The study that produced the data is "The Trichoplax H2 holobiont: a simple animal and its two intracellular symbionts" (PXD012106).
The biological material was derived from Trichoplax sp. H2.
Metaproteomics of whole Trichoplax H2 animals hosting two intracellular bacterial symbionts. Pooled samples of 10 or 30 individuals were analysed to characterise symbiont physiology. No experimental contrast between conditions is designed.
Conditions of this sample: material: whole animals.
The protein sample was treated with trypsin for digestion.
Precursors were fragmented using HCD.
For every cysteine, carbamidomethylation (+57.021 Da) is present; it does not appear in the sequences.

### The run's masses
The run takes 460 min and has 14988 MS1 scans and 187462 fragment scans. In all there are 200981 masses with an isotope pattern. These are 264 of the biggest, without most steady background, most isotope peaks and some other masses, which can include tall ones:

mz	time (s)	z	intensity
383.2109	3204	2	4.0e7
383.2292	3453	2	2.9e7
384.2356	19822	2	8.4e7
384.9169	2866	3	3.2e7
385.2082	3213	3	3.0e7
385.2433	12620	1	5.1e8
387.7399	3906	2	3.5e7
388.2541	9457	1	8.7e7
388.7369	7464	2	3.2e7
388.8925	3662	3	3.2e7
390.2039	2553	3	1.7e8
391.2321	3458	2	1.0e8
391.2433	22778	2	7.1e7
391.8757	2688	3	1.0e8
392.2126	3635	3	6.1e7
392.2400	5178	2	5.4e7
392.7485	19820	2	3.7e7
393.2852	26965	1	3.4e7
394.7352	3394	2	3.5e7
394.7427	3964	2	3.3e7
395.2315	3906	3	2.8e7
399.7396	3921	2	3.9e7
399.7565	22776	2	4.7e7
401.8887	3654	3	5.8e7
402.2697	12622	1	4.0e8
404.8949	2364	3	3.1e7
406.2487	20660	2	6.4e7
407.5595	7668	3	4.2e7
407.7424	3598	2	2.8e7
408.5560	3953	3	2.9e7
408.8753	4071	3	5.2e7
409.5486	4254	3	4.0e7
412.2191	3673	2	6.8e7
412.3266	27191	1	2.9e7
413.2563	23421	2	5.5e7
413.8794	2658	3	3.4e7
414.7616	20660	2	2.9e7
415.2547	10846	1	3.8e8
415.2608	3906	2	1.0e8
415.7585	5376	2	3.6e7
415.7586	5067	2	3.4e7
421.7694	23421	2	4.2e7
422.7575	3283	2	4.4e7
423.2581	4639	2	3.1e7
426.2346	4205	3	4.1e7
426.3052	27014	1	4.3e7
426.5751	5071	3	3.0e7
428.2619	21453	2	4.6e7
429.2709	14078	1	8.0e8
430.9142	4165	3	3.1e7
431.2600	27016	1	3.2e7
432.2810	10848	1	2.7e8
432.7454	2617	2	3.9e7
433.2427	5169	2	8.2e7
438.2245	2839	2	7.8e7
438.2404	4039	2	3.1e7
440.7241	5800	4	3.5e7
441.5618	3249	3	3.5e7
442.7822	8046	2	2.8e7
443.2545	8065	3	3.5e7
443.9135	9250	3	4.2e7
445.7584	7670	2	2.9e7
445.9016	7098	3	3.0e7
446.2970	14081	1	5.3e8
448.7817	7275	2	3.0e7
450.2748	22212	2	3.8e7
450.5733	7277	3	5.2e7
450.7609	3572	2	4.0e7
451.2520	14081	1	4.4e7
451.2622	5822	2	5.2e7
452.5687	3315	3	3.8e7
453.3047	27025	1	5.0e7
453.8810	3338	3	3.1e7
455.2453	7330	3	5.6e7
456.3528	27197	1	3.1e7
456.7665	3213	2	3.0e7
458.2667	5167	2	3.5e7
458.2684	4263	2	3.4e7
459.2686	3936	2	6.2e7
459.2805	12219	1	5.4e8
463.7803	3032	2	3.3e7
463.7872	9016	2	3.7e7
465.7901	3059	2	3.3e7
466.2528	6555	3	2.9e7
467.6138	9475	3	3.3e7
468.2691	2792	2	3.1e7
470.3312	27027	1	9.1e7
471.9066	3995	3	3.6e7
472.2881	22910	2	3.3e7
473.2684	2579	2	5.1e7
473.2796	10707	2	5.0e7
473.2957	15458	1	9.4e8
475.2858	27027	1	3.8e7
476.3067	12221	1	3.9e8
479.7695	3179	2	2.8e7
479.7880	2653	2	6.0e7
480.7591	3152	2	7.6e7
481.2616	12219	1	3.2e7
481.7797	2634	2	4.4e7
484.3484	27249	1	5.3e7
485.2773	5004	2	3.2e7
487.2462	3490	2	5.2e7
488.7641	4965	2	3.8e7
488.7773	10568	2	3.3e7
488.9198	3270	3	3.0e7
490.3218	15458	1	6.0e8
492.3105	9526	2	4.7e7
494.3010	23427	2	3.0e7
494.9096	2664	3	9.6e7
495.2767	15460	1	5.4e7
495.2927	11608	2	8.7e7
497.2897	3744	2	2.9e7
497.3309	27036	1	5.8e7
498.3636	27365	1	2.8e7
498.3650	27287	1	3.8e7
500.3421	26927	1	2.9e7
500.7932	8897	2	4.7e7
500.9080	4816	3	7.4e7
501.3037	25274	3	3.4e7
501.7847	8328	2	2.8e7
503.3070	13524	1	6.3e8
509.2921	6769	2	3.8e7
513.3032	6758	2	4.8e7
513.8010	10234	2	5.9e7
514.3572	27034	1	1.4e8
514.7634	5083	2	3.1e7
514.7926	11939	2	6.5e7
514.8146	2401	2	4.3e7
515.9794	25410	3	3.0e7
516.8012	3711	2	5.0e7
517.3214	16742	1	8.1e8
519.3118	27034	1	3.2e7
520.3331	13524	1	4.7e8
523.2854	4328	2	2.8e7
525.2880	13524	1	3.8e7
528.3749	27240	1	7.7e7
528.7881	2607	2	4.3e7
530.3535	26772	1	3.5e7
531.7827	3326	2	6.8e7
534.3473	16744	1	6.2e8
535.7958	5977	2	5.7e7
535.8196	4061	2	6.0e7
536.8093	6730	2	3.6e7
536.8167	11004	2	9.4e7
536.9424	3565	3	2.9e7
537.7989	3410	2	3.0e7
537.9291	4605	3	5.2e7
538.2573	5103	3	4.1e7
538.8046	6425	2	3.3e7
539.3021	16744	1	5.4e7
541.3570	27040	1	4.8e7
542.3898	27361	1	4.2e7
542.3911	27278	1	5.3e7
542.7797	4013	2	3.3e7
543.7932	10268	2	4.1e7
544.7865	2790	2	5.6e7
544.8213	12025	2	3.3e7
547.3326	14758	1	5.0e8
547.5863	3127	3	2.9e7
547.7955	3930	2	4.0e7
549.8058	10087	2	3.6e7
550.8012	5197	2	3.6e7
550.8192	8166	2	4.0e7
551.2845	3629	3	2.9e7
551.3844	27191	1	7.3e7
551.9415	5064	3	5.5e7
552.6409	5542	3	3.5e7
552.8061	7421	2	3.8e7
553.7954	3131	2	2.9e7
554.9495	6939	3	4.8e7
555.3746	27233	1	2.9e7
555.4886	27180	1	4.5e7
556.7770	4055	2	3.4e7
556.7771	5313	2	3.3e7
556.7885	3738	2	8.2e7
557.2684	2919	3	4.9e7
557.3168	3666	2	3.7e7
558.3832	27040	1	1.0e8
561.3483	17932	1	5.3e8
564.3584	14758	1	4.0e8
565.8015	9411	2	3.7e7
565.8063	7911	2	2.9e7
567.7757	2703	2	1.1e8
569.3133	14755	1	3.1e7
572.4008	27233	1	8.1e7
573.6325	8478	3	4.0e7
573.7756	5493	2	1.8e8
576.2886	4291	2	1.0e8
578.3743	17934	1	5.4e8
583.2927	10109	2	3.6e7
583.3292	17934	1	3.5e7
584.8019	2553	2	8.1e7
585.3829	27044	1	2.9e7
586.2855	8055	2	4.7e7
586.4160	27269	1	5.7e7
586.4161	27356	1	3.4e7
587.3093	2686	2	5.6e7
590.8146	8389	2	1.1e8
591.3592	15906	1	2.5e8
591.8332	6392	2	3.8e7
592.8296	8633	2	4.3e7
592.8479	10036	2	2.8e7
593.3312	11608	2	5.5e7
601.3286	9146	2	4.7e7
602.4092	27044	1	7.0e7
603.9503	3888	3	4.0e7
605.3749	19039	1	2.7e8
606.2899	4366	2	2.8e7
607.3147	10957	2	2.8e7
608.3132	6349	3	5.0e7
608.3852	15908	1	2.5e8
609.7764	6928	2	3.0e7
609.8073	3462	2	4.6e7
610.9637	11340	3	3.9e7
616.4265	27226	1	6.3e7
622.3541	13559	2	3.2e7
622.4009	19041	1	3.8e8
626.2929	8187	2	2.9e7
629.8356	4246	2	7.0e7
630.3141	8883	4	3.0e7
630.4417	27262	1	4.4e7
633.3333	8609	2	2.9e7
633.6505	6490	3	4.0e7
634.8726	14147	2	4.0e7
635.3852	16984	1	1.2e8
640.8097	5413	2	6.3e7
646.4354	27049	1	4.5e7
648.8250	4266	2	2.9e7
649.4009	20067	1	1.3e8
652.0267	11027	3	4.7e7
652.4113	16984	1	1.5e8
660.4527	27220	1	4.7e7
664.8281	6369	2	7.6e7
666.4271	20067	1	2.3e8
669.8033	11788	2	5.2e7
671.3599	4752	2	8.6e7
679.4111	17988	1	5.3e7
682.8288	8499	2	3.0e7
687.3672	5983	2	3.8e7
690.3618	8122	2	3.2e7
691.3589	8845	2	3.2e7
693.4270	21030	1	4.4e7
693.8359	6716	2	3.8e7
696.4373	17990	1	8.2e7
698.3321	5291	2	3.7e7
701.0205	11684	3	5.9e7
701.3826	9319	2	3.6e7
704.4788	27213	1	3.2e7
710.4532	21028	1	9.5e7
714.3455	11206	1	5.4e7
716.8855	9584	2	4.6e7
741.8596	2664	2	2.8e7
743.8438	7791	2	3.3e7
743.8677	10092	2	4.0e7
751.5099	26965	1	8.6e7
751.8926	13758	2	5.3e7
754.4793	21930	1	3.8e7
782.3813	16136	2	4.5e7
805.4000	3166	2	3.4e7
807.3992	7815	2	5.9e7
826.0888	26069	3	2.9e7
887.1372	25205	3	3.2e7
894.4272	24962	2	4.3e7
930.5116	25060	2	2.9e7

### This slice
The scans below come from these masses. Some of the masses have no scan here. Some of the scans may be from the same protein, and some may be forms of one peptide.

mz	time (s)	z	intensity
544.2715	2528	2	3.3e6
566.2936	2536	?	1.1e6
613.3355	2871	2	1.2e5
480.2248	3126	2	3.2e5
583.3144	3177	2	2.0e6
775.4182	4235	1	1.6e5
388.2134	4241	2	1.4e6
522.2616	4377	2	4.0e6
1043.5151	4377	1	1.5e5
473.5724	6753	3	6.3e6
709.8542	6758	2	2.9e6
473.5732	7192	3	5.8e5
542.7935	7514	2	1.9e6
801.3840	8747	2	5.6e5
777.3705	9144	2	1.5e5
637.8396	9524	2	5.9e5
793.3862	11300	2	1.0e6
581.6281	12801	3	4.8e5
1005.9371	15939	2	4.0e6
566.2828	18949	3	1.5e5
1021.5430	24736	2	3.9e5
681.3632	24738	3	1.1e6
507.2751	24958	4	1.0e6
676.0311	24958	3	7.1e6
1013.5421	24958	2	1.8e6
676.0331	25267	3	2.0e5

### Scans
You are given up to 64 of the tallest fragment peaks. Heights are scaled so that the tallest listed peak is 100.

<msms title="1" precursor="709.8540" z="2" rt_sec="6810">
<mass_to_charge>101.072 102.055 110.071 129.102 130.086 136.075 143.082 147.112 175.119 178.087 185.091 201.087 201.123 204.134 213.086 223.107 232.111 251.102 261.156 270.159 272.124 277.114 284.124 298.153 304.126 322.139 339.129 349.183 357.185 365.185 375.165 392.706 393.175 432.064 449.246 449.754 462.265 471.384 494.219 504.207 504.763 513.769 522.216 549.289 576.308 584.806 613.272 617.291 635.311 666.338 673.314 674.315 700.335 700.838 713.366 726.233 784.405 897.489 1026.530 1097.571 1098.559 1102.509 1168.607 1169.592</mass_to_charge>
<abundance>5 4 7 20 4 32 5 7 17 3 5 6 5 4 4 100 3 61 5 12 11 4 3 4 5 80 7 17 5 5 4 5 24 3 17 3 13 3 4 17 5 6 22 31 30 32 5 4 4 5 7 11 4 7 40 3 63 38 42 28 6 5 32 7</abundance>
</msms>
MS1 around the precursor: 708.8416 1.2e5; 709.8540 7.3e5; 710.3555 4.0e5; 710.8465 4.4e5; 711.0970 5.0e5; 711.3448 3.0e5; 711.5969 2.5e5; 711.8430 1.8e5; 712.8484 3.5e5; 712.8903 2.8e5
Candidate: SYAAEIAHNISSR - near certain, 99%
From: 60S ribosomal protein L32 (TRIADDRAFT_36930, B3RKJ8, Trichoplax adhaerens)
Matched peaks:
- y1, 175.119
- y3, 349.183
- y4, 462.265
- y5, 576.308
- y6, 713.366
- y6++, 357.185
- y7, 784.405
- y7++, 392.706
- y8, 897.489
- y8++, 449.246
- y9, 1026.530
- y9++, 513.769
- y10, 1097.571
- y10++, 549.289
- y11, 1168.607
- y11++, 584.806
- y12++, 666.338
- b2, 251.102
- b3, 322.139
- b4, 393.175
- b5, 522.216
- y9-H2O++, 504.763
- b3-H2O, 304.126
- b4-H2O, 375.165
- b5-H2O, 504.207
- b6-H2O, 617.291
- a2, 223.107
- int. AA, 143.082
- int. AE, 201.087
- int. IS, 201.123
- int. AAE, 272.124
- Imm-E, 102.055
- Imm-H, 110.071
- Imm-Y, 136.075

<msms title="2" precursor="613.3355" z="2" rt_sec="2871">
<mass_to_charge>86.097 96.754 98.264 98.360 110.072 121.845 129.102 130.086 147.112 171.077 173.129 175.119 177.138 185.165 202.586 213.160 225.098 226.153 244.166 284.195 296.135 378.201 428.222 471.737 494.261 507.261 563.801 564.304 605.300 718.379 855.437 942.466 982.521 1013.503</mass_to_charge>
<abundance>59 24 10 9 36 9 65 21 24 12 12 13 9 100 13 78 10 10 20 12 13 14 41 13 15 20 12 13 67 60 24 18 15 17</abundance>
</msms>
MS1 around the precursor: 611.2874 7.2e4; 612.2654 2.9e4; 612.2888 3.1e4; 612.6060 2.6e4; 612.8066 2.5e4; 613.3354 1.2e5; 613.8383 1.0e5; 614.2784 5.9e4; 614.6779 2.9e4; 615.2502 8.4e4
Candidate: no peptide assigned

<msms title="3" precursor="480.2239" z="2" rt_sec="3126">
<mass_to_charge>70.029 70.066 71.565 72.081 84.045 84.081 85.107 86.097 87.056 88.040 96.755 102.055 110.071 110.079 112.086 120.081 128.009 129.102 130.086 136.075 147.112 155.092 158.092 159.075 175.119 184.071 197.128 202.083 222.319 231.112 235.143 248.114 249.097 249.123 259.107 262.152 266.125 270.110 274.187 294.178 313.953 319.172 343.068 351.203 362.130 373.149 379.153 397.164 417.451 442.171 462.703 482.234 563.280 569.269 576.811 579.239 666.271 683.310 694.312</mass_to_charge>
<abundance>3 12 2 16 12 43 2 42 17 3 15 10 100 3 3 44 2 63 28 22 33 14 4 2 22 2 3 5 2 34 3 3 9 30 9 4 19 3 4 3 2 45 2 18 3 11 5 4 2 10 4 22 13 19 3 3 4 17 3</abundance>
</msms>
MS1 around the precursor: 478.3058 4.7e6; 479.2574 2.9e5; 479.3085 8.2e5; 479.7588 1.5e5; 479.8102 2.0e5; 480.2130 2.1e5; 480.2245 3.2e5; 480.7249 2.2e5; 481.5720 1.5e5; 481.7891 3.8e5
Candidate: HQMPDGFK - near certain, 99%
From: 60S ribosomal protein L32 (TRIADDRAFT_36930, B3RKJ8, Trichoplax adhaerens)
Matched peaks:
- y1, 147.112
- y2, 294.178
- y3, 351.203
- y5, 563.280
- y6, 694.312
- b2, 266.125
- b3, 397.164
- b6, 666.271
- y1-H2O, 129.102
- y1-NH3, 130.086
- b2-H2O, 248.114
- b2-NH3, 249.097
- b3-H2O, 379.153
- int. PDG, 270.110
- Imm-P, 70.066
- Imm-Q-NH3, 84.045
- Imm-K-NH3, 84.081
- Imm-D, 88.040
- Imm-H, 110.071
- Imm-F, 120.081
Likely interfering peptide: EFNSYGSR, charge 2, m/z 480.21; its peaks: y1 175.119, y2 262.152, y3 319.172, y4 482.234, y5 569.269, y6 683.310

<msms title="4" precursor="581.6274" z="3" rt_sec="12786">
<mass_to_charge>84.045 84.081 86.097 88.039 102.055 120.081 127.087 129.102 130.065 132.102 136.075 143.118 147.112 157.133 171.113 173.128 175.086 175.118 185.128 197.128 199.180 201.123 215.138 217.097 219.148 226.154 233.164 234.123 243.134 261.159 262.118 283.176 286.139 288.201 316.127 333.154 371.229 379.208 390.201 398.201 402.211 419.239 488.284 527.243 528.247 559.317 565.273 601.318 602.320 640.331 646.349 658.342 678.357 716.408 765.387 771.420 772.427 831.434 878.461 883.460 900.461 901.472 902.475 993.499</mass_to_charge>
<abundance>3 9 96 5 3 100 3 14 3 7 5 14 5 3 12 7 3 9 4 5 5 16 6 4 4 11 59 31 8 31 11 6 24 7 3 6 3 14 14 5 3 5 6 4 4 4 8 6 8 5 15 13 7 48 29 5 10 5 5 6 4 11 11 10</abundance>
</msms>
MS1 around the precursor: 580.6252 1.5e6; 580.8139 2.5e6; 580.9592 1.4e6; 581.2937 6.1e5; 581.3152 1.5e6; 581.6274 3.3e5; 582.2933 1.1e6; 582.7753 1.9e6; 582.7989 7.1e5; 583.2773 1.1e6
Candidate: SGAGGFGSRSLYNLGGNK via the M+1 peak - long shot, 35%; else KPGYLVRMQFM[+15.9949]DNK - long shot, 15%; else KPGYLVRM[+15.9949]QFMDNK - long shot, 5%; else other - toss-up, 45%
Matched peaks under the best match:
- y1, 147.112
- y2, 261.159
- y5, 488.284
- y6, 602.320
- y7, 765.387
- y8, 878.461
- y1-H2O, 129.102
- int. GGF, 262.118
- int. AGGF, 333.154
- Imm-K-NH3, 84.081
- Imm-L/I, 86.097
- Imm-F, 120.081
- Imm-Y, 136.075
Likely interfering peptide: VADISLADFGR, charge 2, m/z 582.31; its peaks: b2 171.113, y1 175.118, b3 286.139, y3 379.208, y5 565.273, y6 678.357, y9 993.499

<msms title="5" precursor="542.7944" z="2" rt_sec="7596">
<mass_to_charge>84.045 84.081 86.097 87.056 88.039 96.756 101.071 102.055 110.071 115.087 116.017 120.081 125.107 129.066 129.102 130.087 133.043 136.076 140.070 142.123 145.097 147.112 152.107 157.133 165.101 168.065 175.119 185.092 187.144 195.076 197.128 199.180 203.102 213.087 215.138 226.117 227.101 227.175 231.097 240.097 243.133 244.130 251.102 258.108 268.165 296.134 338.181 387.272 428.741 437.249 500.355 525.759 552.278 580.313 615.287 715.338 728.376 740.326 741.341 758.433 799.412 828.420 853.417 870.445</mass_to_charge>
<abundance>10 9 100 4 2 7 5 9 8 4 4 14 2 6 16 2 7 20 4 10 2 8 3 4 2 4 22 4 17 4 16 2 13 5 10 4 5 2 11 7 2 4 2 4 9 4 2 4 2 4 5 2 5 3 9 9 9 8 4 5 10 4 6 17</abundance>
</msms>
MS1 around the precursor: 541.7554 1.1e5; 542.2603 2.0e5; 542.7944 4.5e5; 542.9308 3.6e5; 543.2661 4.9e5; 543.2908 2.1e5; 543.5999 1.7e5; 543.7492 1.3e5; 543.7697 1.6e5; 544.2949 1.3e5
Candidate: LTAAINYYR - near certain, 99%
From: AB hydrolase-1 domain-containing protein (TRIADDRAFT_58987, B3S480, Trichoplax adhaerens)
Matched peaks:
- y1, 175.119
- y2, 338.181
- y4, 615.287
- y5, 728.376
- y6, 799.412
- y7, 870.445
- b2, 215.138
- y7-NH3, 853.417
- b2-H2O, 197.128
- b3-H2O, 268.165
- a2, 187.144
- int. TAA-H2O, 226.117
- int. TAA, 244.130
- Imm-L/I, 86.097
- Imm-N, 87.056
- Imm-Y, 136.076
Likely interfering peptide: EQIYDVYR, charge 2, m/z 543.27; its peaks: b2 258.108, y3 437.249, y4 552.278, y5 715.338, y6 828.420

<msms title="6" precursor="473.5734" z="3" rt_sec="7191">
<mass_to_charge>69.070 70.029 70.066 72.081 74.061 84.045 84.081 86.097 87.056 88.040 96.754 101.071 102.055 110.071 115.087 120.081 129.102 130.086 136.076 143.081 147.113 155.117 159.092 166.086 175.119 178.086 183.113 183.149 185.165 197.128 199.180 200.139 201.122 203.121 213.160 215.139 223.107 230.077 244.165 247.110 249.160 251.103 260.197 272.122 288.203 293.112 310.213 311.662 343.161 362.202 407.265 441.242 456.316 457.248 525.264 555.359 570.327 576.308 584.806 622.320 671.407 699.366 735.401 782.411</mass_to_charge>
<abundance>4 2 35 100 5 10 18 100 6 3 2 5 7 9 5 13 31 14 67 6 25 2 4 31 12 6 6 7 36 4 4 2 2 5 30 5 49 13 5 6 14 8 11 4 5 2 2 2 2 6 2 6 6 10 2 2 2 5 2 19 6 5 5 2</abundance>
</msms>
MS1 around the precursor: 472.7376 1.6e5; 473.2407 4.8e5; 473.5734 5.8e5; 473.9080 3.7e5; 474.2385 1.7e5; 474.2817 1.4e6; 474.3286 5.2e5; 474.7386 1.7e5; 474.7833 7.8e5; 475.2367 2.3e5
The same neutral mass as scan 1, at another charge, but 6 min later. Recurring here: scan 1's b2, y1, y5 and y11++.
Candidate: SYAAEIAHNISSR - very likely, 85%; else other - long shot, 15%
From: 60S ribosomal protein L32 (TRIADDRAFT_36930, B3RKJ8, Trichoplax adhaerens)
Matched peaks:
- y1, 175.119
- y5, 576.308
- y11++, 584.806
- b2, 251.103
- a2, 223.107
- int. AAE, 272.122
- Imm-E-H2O, 84.045
- Imm-L/I, 86.097
- Imm-N, 87.056
- Imm-E, 102.055
- Imm-H, 110.071
- Imm-Y, 136.076
Likely interfering peptide: VLLPYSQK, charge 2, m/z 474.28; its peaks: y1 147.113, b2 213.160, y3 362.202, y4 525.264, y5 622.320, y6 735.401

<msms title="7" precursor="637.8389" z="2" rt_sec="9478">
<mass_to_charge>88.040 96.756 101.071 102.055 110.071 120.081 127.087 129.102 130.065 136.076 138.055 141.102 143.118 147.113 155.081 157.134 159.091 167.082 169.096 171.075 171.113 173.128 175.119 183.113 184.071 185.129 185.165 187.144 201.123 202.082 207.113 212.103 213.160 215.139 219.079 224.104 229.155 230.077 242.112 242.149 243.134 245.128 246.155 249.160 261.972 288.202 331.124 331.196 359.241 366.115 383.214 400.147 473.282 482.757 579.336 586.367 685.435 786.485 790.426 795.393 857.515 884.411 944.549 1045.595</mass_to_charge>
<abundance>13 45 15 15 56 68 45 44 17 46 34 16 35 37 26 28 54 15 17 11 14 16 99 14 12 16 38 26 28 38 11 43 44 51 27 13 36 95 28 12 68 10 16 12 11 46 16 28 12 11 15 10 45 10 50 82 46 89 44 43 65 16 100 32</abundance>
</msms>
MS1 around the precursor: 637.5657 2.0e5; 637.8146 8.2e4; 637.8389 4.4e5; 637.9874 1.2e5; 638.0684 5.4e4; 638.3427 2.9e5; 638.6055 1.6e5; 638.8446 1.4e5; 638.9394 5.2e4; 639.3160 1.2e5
Candidate: NDTSATVLANLR - near certain, 99%
From: GHMP kinase C-terminal domain-containing protein (TRIADDRAFT_59087, B3S4H5, Trichoplax adhaerens)
Matched peaks:
- y1, 175.119
- y2, 288.202
- y4, 473.282
- y5, 586.367
- y6, 685.435
- y7, 786.485
- y8, 857.515
- y9, 944.549
- y10, 1045.595
- b2, 230.077
- b3, 331.124
- b4-H2O, 400.147
- a2, 202.082
- Imm-D, 88.040
Likely interfering peptide: GPSESAVTSSDRDIWPAPNPVAHR, charge 4, m/z 637.32; its peaks: b2 155.081, b3 242.112, y3 383.214, y5 579.336, y7 790.426

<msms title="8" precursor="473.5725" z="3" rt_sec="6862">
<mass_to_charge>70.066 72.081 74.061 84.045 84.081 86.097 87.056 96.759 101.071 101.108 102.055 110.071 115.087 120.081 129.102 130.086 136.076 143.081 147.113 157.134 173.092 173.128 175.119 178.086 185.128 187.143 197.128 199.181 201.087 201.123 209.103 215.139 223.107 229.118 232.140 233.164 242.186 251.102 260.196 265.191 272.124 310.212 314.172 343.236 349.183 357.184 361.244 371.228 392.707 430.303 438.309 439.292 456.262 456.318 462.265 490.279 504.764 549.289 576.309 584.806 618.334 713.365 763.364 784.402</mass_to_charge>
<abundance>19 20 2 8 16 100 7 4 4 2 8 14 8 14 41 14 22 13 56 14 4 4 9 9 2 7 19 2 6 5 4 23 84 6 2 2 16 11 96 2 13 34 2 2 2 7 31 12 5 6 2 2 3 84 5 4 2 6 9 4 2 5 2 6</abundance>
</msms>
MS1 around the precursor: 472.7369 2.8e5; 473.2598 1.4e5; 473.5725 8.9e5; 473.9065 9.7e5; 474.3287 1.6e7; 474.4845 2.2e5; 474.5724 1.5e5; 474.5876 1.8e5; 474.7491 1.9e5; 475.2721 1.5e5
The same neutral mass as scan 1, in a different charge state. Shared peaks include that scan's y4, y5, y6, y6++, y7, y7++, y10++ and y11++.
Candidate: SYAAEIAHNISSR - near certain, 99%
From: 60S ribosomal protein L32 (TRIADDRAFT_36930, B3RKJ8, Trichoplax adhaerens)
Matched peaks:
- y1, 175.119
- y3, 349.183
- y4, 462.265
- y5, 576.309
- y6, 713.365
- y6++, 357.184
- y7, 784.402
- y7++, 392.707
- y10++, 549.289
- y11++, 584.806
- b2, 251.102
- y9-H2O++, 504.764
- a2, 223.107
- int. AAE, 272.124
- int. AEI, 314.172
- Imm-E-H2O, 84.045
- Imm-L/I, 86.097
- Imm-N, 87.056
- Imm-E, 102.055
- Imm-H, 110.071
- Imm-Y, 136.076

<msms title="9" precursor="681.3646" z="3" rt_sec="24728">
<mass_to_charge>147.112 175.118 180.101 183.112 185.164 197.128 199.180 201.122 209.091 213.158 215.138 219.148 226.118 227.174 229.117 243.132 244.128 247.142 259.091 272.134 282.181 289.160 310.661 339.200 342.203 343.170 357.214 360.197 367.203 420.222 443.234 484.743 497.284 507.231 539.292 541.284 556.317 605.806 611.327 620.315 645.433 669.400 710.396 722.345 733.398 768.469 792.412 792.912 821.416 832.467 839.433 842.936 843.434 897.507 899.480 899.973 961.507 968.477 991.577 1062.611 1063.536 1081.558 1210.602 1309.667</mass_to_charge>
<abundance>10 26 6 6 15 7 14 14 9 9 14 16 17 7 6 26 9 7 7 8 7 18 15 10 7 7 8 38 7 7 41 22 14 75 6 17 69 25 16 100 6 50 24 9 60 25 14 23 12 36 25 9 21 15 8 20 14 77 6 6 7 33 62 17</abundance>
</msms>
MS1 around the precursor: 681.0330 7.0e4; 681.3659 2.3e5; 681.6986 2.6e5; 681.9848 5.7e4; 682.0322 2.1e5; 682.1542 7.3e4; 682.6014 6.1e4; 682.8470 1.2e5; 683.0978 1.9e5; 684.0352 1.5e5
Candidate: FVIHNVEELEVLLM[+15.9949]ANR - near certain, 99%
From: 60S ribosomal protein L32 (TRIADDRAFT_36930, B3RKJ8, Trichoplax adhaerens)
Matched peaks:
- y1, 175.118
- y2, 289.160
- y3, 360.197
- y4, 507.231
- y5, 620.315
- y5++, 310.661
- y6, 733.398
- y6++, 367.203
- y7, 832.467
- y8, 961.507
- b2, 247.142
- b4, 497.284
- b5, 611.327
- b6, 710.396
- b7, 839.433
- b7++, 420.222
- b8, 968.477
- b8++, 484.743
- b9, 1081.558
- b9++, 541.284
- b10, 1210.602
- b10++, 605.806
- b11, 1309.667
- y2-NH3, 272.134
- y3-NH3, 343.170
- y4-CH4SO, 443.234
- y5-CH4SO, 556.317
- y6-CH4SO, 669.400
- y7-CH4SO, 768.469
- y8-CH4SO, 897.507
- a2, 219.148
- int. VI-CO, 185.164
- int. LL-CO, 199.180
- int. VE-CO, 201.122
- int. VI, 213.158
- int. EL-CO, 215.138
- int. LL, 227.174
- int. VE, 229.117
- int. EL, 243.132
- int. EE, 259.091
- int. LEV, 342.203

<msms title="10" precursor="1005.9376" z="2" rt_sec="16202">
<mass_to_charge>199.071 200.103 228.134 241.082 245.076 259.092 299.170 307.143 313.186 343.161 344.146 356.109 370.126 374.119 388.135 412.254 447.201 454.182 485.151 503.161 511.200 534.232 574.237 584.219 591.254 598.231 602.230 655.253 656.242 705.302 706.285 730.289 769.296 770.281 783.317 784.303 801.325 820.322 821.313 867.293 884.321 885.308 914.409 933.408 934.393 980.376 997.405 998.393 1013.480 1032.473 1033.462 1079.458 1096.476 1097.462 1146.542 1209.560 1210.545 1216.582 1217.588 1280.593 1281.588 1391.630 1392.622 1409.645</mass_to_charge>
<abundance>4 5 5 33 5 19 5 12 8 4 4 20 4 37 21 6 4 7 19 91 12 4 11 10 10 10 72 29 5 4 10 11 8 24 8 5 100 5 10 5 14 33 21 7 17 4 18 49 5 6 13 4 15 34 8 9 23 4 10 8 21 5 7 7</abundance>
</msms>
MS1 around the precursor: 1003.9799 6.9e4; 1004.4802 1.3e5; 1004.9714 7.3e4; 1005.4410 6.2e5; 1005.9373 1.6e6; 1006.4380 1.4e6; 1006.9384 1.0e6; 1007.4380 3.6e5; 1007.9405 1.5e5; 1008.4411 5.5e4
Candidate: unidentified

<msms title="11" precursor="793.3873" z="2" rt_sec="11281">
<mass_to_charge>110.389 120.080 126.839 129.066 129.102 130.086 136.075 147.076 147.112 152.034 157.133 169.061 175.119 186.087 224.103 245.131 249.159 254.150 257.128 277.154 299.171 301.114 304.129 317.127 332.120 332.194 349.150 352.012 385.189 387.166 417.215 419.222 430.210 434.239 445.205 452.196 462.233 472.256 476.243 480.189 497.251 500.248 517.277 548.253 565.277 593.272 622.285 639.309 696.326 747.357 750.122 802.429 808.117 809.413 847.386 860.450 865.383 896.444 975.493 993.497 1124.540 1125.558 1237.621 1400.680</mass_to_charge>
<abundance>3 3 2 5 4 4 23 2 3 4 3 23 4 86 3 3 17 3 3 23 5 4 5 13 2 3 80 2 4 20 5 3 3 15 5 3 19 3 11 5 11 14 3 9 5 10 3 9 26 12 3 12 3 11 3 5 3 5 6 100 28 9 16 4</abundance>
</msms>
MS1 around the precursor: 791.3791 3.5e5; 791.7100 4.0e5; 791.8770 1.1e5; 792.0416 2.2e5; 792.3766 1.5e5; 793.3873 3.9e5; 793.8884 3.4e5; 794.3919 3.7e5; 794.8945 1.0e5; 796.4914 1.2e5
Candidate: GQYLMPSIGYGSNAK - near certain, 99%
From: 60S ribosomal protein L32 (TRIADDRAFT_36930, B3RKJ8, Trichoplax adhaerens)
Matched peaks:
- y1, 147.112
- y3, 332.194
- y4, 419.222
- y5, 476.243
- y6, 639.309
- y7, 696.326
- y8, 809.413
- y9, 896.444
- y10, 993.497
- y10++, 497.251
- y11, 1124.540
- y12, 1237.621
- y13, 1400.680
- b2, 186.087
- b3, 349.150
- b4, 462.233
- b5, 593.272
- y1-H2O, 129.102
- y1-NH3, 130.086
- y6-NH3, 622.285
- y10-H2O, 975.493
- b2-NH3, 169.061
- b3-NH3, 332.120
- b4-NH3, 445.205
- a4, 434.239
- a5, 565.277
- int. LM, 245.131
- int. YL-CO, 249.159
- int. YL, 277.154
- Imm-Y, 136.075

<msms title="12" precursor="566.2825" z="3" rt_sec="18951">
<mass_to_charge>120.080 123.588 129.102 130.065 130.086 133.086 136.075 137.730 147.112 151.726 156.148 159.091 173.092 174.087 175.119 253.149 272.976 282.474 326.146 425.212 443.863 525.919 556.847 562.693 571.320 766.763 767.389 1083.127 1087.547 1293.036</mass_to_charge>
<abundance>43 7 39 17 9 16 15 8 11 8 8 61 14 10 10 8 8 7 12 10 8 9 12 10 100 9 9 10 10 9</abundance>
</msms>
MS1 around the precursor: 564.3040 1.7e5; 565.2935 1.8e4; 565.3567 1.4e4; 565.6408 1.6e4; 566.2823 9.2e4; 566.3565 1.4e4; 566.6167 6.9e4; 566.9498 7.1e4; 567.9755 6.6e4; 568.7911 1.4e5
Candidate: no peptide assigned

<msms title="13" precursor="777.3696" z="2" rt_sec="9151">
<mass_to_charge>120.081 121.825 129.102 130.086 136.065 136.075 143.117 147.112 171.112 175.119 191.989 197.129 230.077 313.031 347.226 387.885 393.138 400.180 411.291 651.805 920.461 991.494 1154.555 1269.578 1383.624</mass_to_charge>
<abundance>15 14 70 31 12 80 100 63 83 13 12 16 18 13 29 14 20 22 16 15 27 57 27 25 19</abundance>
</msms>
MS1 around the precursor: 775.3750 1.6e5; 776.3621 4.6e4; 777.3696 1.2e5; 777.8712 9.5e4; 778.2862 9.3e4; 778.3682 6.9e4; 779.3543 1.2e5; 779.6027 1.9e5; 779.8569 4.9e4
Candidate: AVNDYADEESISIK - near certain, 99%
From: BAR domain-containing protein (TRIADDRAFT_59887, B3S6Q3, Trichoplax adhaerens)
Matched peaks:
- y1, 147.112
- y3, 347.226
- y8, 920.461
- y9, 991.494
- y10, 1154.555
- y11, 1269.578
- y12, 1383.624
- b2, 171.112
- b4, 400.180
- y1-H2O, 129.102
- y1-NH3, 130.086
- a2, 143.117
- int. ND, 230.077
- int. NDY, 393.138
- Imm-Y, 136.075

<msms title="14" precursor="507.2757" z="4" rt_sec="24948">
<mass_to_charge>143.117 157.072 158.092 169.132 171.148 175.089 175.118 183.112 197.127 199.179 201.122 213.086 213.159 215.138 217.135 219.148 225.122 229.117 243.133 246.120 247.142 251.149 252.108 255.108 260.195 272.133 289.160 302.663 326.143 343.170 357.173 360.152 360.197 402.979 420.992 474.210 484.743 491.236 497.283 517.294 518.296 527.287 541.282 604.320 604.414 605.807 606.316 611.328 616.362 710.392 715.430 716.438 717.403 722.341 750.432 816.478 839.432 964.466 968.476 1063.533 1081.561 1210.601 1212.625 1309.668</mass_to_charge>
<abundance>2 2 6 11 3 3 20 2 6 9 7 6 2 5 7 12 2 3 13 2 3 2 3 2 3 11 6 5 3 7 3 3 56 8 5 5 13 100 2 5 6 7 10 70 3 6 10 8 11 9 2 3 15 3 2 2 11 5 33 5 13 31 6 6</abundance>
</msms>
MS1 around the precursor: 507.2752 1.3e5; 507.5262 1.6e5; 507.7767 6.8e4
Compared with scan 9, the neutral mass is about 16.00 Da lighter. Shared peaks include that scan's b9, b9++, b10, b10++, b11, y1, y2 and y3. Moved by the same mass, divided by the ion's charge: that scan's y4 to 491.236, y5 to 604.320, y5++ to 302.663, y6 to 717.403, y7 to 816.478.
Candidate: FVIHNVEELEVLLMANR - near certain, 99%
From: 60S ribosomal protein L32 (TRIADDRAFT_36930, B3RKJ8, Trichoplax adhaerens)
Matched peaks:
- y1, 175.118
- y2, 289.160
- y3, 360.197
- y4, 491.236
- y4++, 246.120
- y5, 604.320
- y5++, 302.663
- y6, 717.403
- y7, 816.478
- b2, 247.142
- b4, 497.283
- b5, 611.328
- b6, 710.392
- b7, 839.432
- b8, 968.476
- b8++, 484.743
- b9, 1081.561
- b9++, 541.282
- b10, 1210.601
- b10++, 605.807
- b11, 1309.668
- y1-NH3, 158.092
- y2-NH3, 272.133
- y3-NH3, 343.170
- y4-NH3, 474.210
- a2, 219.148
- int. VE-CO, 201.122
- int. VI, 213.159
- int. EL-CO, 215.138
- int. EL-H2O, 225.122
- int. VE, 229.117
- int. EL, 243.133
- int. IH, 251.149
- int. HN, 252.108

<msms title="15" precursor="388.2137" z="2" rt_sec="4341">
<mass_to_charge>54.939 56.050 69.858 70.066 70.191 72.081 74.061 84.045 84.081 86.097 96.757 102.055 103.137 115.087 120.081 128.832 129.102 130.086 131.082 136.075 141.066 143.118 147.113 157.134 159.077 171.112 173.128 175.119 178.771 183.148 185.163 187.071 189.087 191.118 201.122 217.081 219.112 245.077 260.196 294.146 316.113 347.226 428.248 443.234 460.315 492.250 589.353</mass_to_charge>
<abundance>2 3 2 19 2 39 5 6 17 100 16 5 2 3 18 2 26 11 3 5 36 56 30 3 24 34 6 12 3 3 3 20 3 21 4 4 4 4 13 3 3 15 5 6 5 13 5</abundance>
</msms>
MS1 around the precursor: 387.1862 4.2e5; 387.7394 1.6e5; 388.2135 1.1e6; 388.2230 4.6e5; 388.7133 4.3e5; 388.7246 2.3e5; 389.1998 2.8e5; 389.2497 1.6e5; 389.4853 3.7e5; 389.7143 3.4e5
Candidate: ADELSIK - near certain, 98%
From: 60S ribosomal protein L32 (TRIADDRAFT_36930, B3RKJ8, Trichoplax adhaerens)
Matched peaks:
- y1, 147.113
- y2, 260.196
- y3, 347.226
- y4, 460.315
- y5, 589.353
- b2, 187.071
- b3, 316.113
- y1-H2O, 129.102
- y1-NH3, 130.086
- a2, 159.077
- Imm-E-H2O, 84.045
- Imm-K-NH3, 84.081
- Imm-L/I, 86.097
- Imm-E, 102.055

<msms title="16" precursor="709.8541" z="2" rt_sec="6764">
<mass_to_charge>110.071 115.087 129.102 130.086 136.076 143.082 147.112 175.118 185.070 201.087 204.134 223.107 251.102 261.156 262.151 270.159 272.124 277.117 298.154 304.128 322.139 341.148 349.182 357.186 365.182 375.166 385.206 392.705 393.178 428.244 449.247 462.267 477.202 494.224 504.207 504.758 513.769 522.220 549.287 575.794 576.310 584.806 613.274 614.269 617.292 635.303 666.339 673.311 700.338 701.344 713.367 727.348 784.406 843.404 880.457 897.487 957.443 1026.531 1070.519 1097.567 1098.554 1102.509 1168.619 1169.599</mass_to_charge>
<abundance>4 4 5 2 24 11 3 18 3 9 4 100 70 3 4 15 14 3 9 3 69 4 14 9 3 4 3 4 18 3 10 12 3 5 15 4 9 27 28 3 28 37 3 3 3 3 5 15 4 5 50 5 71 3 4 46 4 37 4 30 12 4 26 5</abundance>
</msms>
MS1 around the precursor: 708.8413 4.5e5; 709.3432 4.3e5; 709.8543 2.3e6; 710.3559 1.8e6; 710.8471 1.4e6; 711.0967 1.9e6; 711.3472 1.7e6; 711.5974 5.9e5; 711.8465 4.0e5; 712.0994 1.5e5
Same precursor as scan 1. Shared peaks include that scan's y8, y8++, y9, y9++, y10, y10++, y11++ and y12++.
Candidate: SYAAEIAHNISSR - near certain, 99%
From: 60S ribosomal protein L32 (TRIADDRAFT_36930, B3RKJ8, Trichoplax adhaerens)
Matched peaks:
- y1, 175.118
- y2, 262.151
- y3, 349.182
- y4, 462.267
- y5, 576.310
- y6, 713.367
- y6++, 357.186
- y7, 784.406
- y7++, 392.705
- y8, 897.487
- y8++, 449.247
- y9, 1026.531
- y9++, 513.769
- y10, 1097.567
- y10++, 549.287
- y11++, 584.806
- y12++, 666.339
- b2, 251.102
- b3, 322.139
- b4, 393.178
- b5, 522.220
- b6, 635.303
- b8, 843.404
- b9, 957.443
- b10, 1070.519
- y8-NH3, 880.457
- y11-H2O++, 575.794
- b3-H2O, 304.128
- b4-H2O, 375.166
- b5-H2O, 504.207
- b6-H2O, 617.292
- a2, 223.107
- a4, 365.182
- a5, 494.224
- p-NH3++, 701.344
- int. AA-CO, 115.087
- int. AA, 143.082
- int. AE, 201.087
- int. AAE, 272.124
- int. AAEI, 385.206
- Imm-H, 110.071
- Imm-Y, 136.076

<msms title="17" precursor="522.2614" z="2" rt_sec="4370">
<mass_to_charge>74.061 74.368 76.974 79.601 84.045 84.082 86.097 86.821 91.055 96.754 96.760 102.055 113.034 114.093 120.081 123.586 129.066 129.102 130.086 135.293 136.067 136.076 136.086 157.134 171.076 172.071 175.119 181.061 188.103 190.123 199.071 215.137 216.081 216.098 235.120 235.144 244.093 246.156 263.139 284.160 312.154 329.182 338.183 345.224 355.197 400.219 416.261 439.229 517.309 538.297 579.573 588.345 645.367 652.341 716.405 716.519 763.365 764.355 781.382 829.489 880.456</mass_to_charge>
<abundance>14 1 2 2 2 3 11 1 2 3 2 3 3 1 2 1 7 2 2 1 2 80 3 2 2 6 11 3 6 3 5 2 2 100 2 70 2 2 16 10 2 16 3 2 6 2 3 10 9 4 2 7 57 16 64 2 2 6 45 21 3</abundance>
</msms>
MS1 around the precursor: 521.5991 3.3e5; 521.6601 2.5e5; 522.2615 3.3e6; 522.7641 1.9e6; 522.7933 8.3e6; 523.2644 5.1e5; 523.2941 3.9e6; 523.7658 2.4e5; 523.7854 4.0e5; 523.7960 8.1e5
Candidate: YVENVTYR - near certain, 99%
From: AB hydrolase-1 domain-containing protein (TRIADDRAFT_58987, B3S480, Trichoplax adhaerens)
Matched peaks:
- y1, 175.119
- y2, 338.183
- y3, 439.229
- y4, 538.297
- y5, 652.341
- y6, 781.382
- y7, 880.456
- b2, 263.139
- y6-NH3, 764.355
- a2, 235.144
- Imm-T, 74.061
- Imm-E-H2O, 84.045
- Imm-E, 102.055
- Imm-Y, 136.076

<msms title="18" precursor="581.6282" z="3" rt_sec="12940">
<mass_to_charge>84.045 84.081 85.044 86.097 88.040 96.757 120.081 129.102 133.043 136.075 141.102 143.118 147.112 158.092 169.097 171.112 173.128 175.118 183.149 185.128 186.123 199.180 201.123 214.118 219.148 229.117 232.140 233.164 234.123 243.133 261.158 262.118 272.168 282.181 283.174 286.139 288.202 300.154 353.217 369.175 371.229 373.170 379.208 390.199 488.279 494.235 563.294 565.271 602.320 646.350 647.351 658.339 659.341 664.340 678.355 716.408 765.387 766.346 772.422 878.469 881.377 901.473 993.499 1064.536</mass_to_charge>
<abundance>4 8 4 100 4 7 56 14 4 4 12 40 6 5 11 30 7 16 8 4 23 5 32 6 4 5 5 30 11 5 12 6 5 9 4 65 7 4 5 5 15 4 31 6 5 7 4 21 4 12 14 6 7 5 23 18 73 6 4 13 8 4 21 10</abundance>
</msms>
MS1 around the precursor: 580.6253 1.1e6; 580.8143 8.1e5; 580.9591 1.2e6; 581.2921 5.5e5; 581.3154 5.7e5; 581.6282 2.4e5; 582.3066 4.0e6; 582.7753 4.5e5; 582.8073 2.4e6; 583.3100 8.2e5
Candidate: SGAGGFGSRSLYNLGGNK via the M+1 peak - toss-up, 45%; else other - toss-up, 55%
Matched peaks:
- y1, 147.112
- y2, 261.158
- y5, 488.279
- y6, 602.320
- y7, 765.387
- y8, 878.469
- y1-H2O, 129.102
- int. GGF, 262.118
- Imm-K-NH3, 84.081
- Imm-L/I, 86.097
- Imm-F, 120.081
- Imm-Y, 136.075
Likely interfering peptide: VADISLADFGR, charge 2, m/z 582.31; its peaks: b2 171.112, y1 175.118, y2 232.140, b3 286.139, y3 379.208, y4 494.235, y5 565.271, y6 678.355, y9 993.499, y10 1064.536

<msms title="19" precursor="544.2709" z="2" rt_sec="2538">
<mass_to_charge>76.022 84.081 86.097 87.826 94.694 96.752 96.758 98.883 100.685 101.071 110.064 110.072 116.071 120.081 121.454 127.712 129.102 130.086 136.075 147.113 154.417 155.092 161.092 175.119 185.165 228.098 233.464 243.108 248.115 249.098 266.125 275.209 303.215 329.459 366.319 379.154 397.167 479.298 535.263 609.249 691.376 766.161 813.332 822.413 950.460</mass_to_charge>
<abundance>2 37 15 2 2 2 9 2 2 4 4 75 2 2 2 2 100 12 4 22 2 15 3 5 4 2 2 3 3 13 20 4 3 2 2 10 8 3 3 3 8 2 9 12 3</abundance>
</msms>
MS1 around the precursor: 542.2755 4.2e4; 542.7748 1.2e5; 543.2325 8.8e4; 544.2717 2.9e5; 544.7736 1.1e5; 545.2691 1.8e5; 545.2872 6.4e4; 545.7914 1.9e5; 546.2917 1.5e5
Relative to scan 3, the neutral mass is about 128.09 Da heavier. Recurring here: scan 3's b2, b3 and y1. Shifted by that mass: that scan's y3 to 479.298 (y4 here), y5 to 691.376 (y6 here), y6 to 822.413 (y7 here).
Candidate: HQMPDGFKK - near certain, 99%
From: 60S ribosomal protein L32 (TRIADDRAFT_36930, B3RKJ8, Trichoplax adhaerens)
Matched peaks:
- y1, 147.113
- y2, 275.209
- y4, 479.298
- y6, 691.376
- y7, 822.413
- y8, 950.460
- b2, 266.125
- b3, 397.167
- b5, 609.249
- b7, 813.332
- y1-H2O, 129.102
- y1-NH3, 130.086
- b2-H2O, 248.115
- b2-NH3, 249.098
- b3-H2O, 379.154
- p-H2O++, 535.263
- Imm-K-NH3, 84.081
- Imm-Q, 101.071
- Imm-H, 110.072
- Imm-F, 120.081

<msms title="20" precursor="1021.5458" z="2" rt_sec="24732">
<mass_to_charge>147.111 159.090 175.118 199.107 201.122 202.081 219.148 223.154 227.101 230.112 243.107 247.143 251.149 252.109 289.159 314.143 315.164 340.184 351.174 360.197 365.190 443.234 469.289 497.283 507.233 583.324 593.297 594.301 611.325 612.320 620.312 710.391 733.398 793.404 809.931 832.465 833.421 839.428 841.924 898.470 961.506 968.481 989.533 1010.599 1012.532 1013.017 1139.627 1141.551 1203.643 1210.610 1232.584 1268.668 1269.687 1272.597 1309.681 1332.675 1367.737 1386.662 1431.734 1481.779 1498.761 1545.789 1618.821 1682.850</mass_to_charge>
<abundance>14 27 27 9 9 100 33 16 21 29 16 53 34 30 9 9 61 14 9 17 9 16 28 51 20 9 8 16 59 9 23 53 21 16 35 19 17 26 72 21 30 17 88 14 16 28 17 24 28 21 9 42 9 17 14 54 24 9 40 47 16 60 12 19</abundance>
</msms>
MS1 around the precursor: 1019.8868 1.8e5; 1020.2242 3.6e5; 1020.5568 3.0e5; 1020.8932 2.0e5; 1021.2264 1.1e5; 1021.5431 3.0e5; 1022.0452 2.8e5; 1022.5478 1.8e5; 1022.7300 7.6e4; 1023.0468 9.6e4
The same neutral mass as scan 9, at another charge and at about the same time. Recurring here: scan 9's y1, y2, y3, y4, y5, y6, y7 and y8.
Candidate: FVIHNVEELEVLLM[+15.9949]ANR - near certain, 99%
From: 60S ribosomal protein L32 (TRIADDRAFT_36930, B3RKJ8, Trichoplax adhaerens)
Matched peaks:
- y1, 175.118
- y2, 289.159
- y3, 360.197
- y4, 507.233
- y5, 620.312
- y6, 733.398
- y7, 832.465
- y8, 961.506
- y10, 1203.643
- y11, 1332.675
- y12, 1431.734
- y13, 1545.789
- y14++, 841.924
- y15++, 898.470
- b2, 247.143
- b4, 497.283
- b5, 611.325
- b6, 710.391
- b7, 839.428
- b8, 968.481
- b10, 1210.610
- b11, 1309.681
- b14, 1682.850
- y4-CH4SO, 443.234
- y9-CH4SO, 1010.599
- y10-CH4SO, 1139.627
- y11-CH4SO, 1268.668
- y12-CH4SO, 1367.737
- y13-CH4SO, 1481.779
- y14-CH4SO++, 809.931
- b5-NH3, 594.301
- b14-NH3++, 833.421
- a2, 219.148
- a4, 469.289
- p-CH4SO++, 989.533
- p-H2O++, 1012.532
- p-NH3++, 1013.017
- int. IH-CO, 223.154
- int. IH, 251.149
- int. HN, 252.109
- int. HNV, 351.174
- int. IHN, 365.190

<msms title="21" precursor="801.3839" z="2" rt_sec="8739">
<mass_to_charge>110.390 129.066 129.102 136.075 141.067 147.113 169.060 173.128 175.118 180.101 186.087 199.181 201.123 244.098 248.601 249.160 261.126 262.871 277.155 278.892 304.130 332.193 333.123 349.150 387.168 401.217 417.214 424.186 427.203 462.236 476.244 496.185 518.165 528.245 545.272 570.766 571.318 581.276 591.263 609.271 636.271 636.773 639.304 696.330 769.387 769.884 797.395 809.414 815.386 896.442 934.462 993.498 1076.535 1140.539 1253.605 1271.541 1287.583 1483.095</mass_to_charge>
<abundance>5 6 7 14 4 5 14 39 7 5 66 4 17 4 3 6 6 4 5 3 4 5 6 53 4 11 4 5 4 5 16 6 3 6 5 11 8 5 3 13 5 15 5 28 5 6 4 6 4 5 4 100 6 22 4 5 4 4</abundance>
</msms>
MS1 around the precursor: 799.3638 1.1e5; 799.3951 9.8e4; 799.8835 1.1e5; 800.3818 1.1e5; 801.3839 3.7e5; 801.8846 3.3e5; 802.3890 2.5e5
Against scan 11, this peptide measures about 15.99 Da heavier. Recurring here: that scan's y1, y3, y5, y6, y7, y8, y9 and y10. Moved by the same mass: scan 11's b5 to 609.271, y11 to 1140.539, y12 to 1253.605.
Candidate: GQYLM[+15.9949]PSIGYGSNAK - near certain, 99%
From: 60S ribosomal protein L32 (TRIADDRAFT_36930, B3RKJ8, Trichoplax adhaerens)
Matched peaks:
- y1, 147.113
- y3, 332.193
- y5, 476.244
- y6, 639.304
- y7, 696.330
- y8, 809.414
- y9, 896.442
- y10, 993.498
- y11, 1140.539
- y11++, 570.766
- y12, 1253.605
- b2, 186.087
- b3, 349.150
- b4, 462.236
- b5, 609.271
- y1-H2O, 129.102
- y2-NH3, 201.123
- y4-H2O, 401.217
- y11-CH4SO, 1076.535
- b2-NH3, 169.060
- b5-CH4SO, 545.272
- b5-H2O, 591.263
- a5, 581.276
- p-CH4SO++, 769.387
- int. YL-CO, 249.160
- int. LM[+15.9949], 261.126
- int. YL, 277.155
- Imm-Y, 136.075
- p-CH4SO++ M+1, 769.884

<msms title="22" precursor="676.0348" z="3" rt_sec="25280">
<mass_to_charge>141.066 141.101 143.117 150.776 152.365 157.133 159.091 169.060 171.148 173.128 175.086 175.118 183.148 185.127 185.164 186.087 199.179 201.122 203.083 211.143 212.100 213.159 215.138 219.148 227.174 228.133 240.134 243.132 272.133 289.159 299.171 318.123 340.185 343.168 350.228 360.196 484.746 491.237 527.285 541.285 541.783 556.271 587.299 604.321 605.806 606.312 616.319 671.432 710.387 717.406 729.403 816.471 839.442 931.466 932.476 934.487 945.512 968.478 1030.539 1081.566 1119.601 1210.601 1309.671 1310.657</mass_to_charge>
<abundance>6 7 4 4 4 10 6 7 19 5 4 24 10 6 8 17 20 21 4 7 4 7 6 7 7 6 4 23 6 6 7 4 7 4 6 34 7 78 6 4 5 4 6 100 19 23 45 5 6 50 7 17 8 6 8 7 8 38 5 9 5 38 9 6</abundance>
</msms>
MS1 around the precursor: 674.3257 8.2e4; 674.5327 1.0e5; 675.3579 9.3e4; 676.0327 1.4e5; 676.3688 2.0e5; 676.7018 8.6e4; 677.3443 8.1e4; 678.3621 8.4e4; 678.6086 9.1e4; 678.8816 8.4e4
Same neutral mass as scan 14, at another charge, but 6 min later. Recurring here: that scan's b11, y1, y2, y3, y4, y5, y6 and y7.
Candidate: FVIHNVEELEVLLMANR - very likely, 90%
From: 60S ribosomal protein L32 (TRIADDRAFT_36930, B3RKJ8, Trichoplax adhaerens)
Matched peaks:
- y1, 175.118
- y2, 289.159
- y3, 360.196
- y4, 491.237
- y5, 604.321
- y6, 717.406
- y7, 816.471
- y8, 945.512
- b6, 710.387
- b7, 839.442
- b8, 968.478
- b8++, 484.746
- b9, 1081.566
- b9++, 541.285
- b10, 1210.601
- b10++, 605.806
- b11, 1309.671
- y2-NH3, 272.133
- y3-NH3, 343.168
- y5-NH3, 587.299
- a2, 219.148
- int. VI-CO, 185.164
- int. AN, 186.087
- int. LL-CO, 199.179
- int. MA, 203.083
- int. VI, 213.159
- int. EL-CO, 215.138
- int. LL, 227.174
- int. EL, 243.132
- b9++ M+1, 541.783
- b10++ M+1, 606.312

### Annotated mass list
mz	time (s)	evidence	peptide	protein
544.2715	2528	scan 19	HQMPDGFKK	60S ribosomal protein L32 (B3RKJ8)
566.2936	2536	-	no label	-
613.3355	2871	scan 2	no label	-
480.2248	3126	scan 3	HQMPDGFK	60S ribosomal protein L32 (B3RKJ8)
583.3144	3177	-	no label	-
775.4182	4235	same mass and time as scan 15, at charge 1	ADELSIK	60S ribosomal protein L32 (B3RKJ8)
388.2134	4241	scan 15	ADELSIK	60S ribosomal protein L32 (B3RKJ8)
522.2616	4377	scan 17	YVENVTYR	AB hydrolase-1 domain-containing protein (B3S480)
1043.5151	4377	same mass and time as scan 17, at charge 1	YVENVTYR	AB hydrolase-1 domain-containing protein (B3S480)
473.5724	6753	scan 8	SYAAEIAHNISSR	60S ribosomal protein L32 (B3RKJ8)
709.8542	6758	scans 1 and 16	SYAAEIAHNISSR	60S ribosomal protein L32 (B3RKJ8)
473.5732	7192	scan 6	SYAAEIAHNISSR	60S ribosomal protein L32 (B3RKJ8)
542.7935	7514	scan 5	LTAAINYYR	AB hydrolase-1 domain-containing protein (B3S480)
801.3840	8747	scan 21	GQYLM[+15.9949]PSIGYGSNAK	60S ribosomal protein L32 (B3RKJ8)
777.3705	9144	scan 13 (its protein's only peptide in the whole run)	AVNDYADEESISIK	BAR domain-containing protein (B3S6Q3) (rests on one peptide)
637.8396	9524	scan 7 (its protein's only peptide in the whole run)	NDTSATVLANLR	GHMP kinase C-terminal domain-containing protein (B3S4H5) (rests on one peptide)
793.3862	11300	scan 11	GQYLMPSIGYGSNAK	60S ribosomal protein L32 (B3RKJ8)
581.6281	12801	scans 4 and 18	SGAGGFGSRSLYNLGGNK via the M+1 peak (only a guess)	-
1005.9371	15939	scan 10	no label	-
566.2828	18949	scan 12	no label	-
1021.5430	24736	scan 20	FVIHNVEELEVLLM[+15.9949]ANR	60S ribosomal protein L32 (B3RKJ8)
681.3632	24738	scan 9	FVIHNVEELEVLLM[+15.9949]ANR	60S ribosomal protein L32 (B3RKJ8)
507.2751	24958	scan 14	FVIHNVEELEVLLMANR	60S ribosomal protein L32 (B3RKJ8)
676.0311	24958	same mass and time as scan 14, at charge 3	FVIHNVEELEVLLMANR	60S ribosomal protein L32 (B3RKJ8)
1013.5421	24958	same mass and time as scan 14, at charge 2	FVIHNVEELEVLLMANR	60S ribosomal protein L32 (B3RKJ8)
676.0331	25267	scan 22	FVIHNVEELEVLLMANR	60S ribosomal protein L32 (B3RKJ8)

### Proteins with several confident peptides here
- Scans 1, 3, 6, 8, 9, 11, 14, 15, 16, 19, 20, 21 and 22: 6 peptides of 60S ribosomal protein L32 (TRIADDRAFT_36930, B3RKJ8, Trichoplax adhaerens). These scans cover residues 49-63, 66-104 and 113-119 of its 134 residues.
- Scans 5 and 17: 2 peptides of AB hydrolase-1 domain-containing protein (TRIADDRAFT_58987, B3S480, Trichoplax adhaerens). These scans cover residues 45-53 and 94-101 of its 129 residues.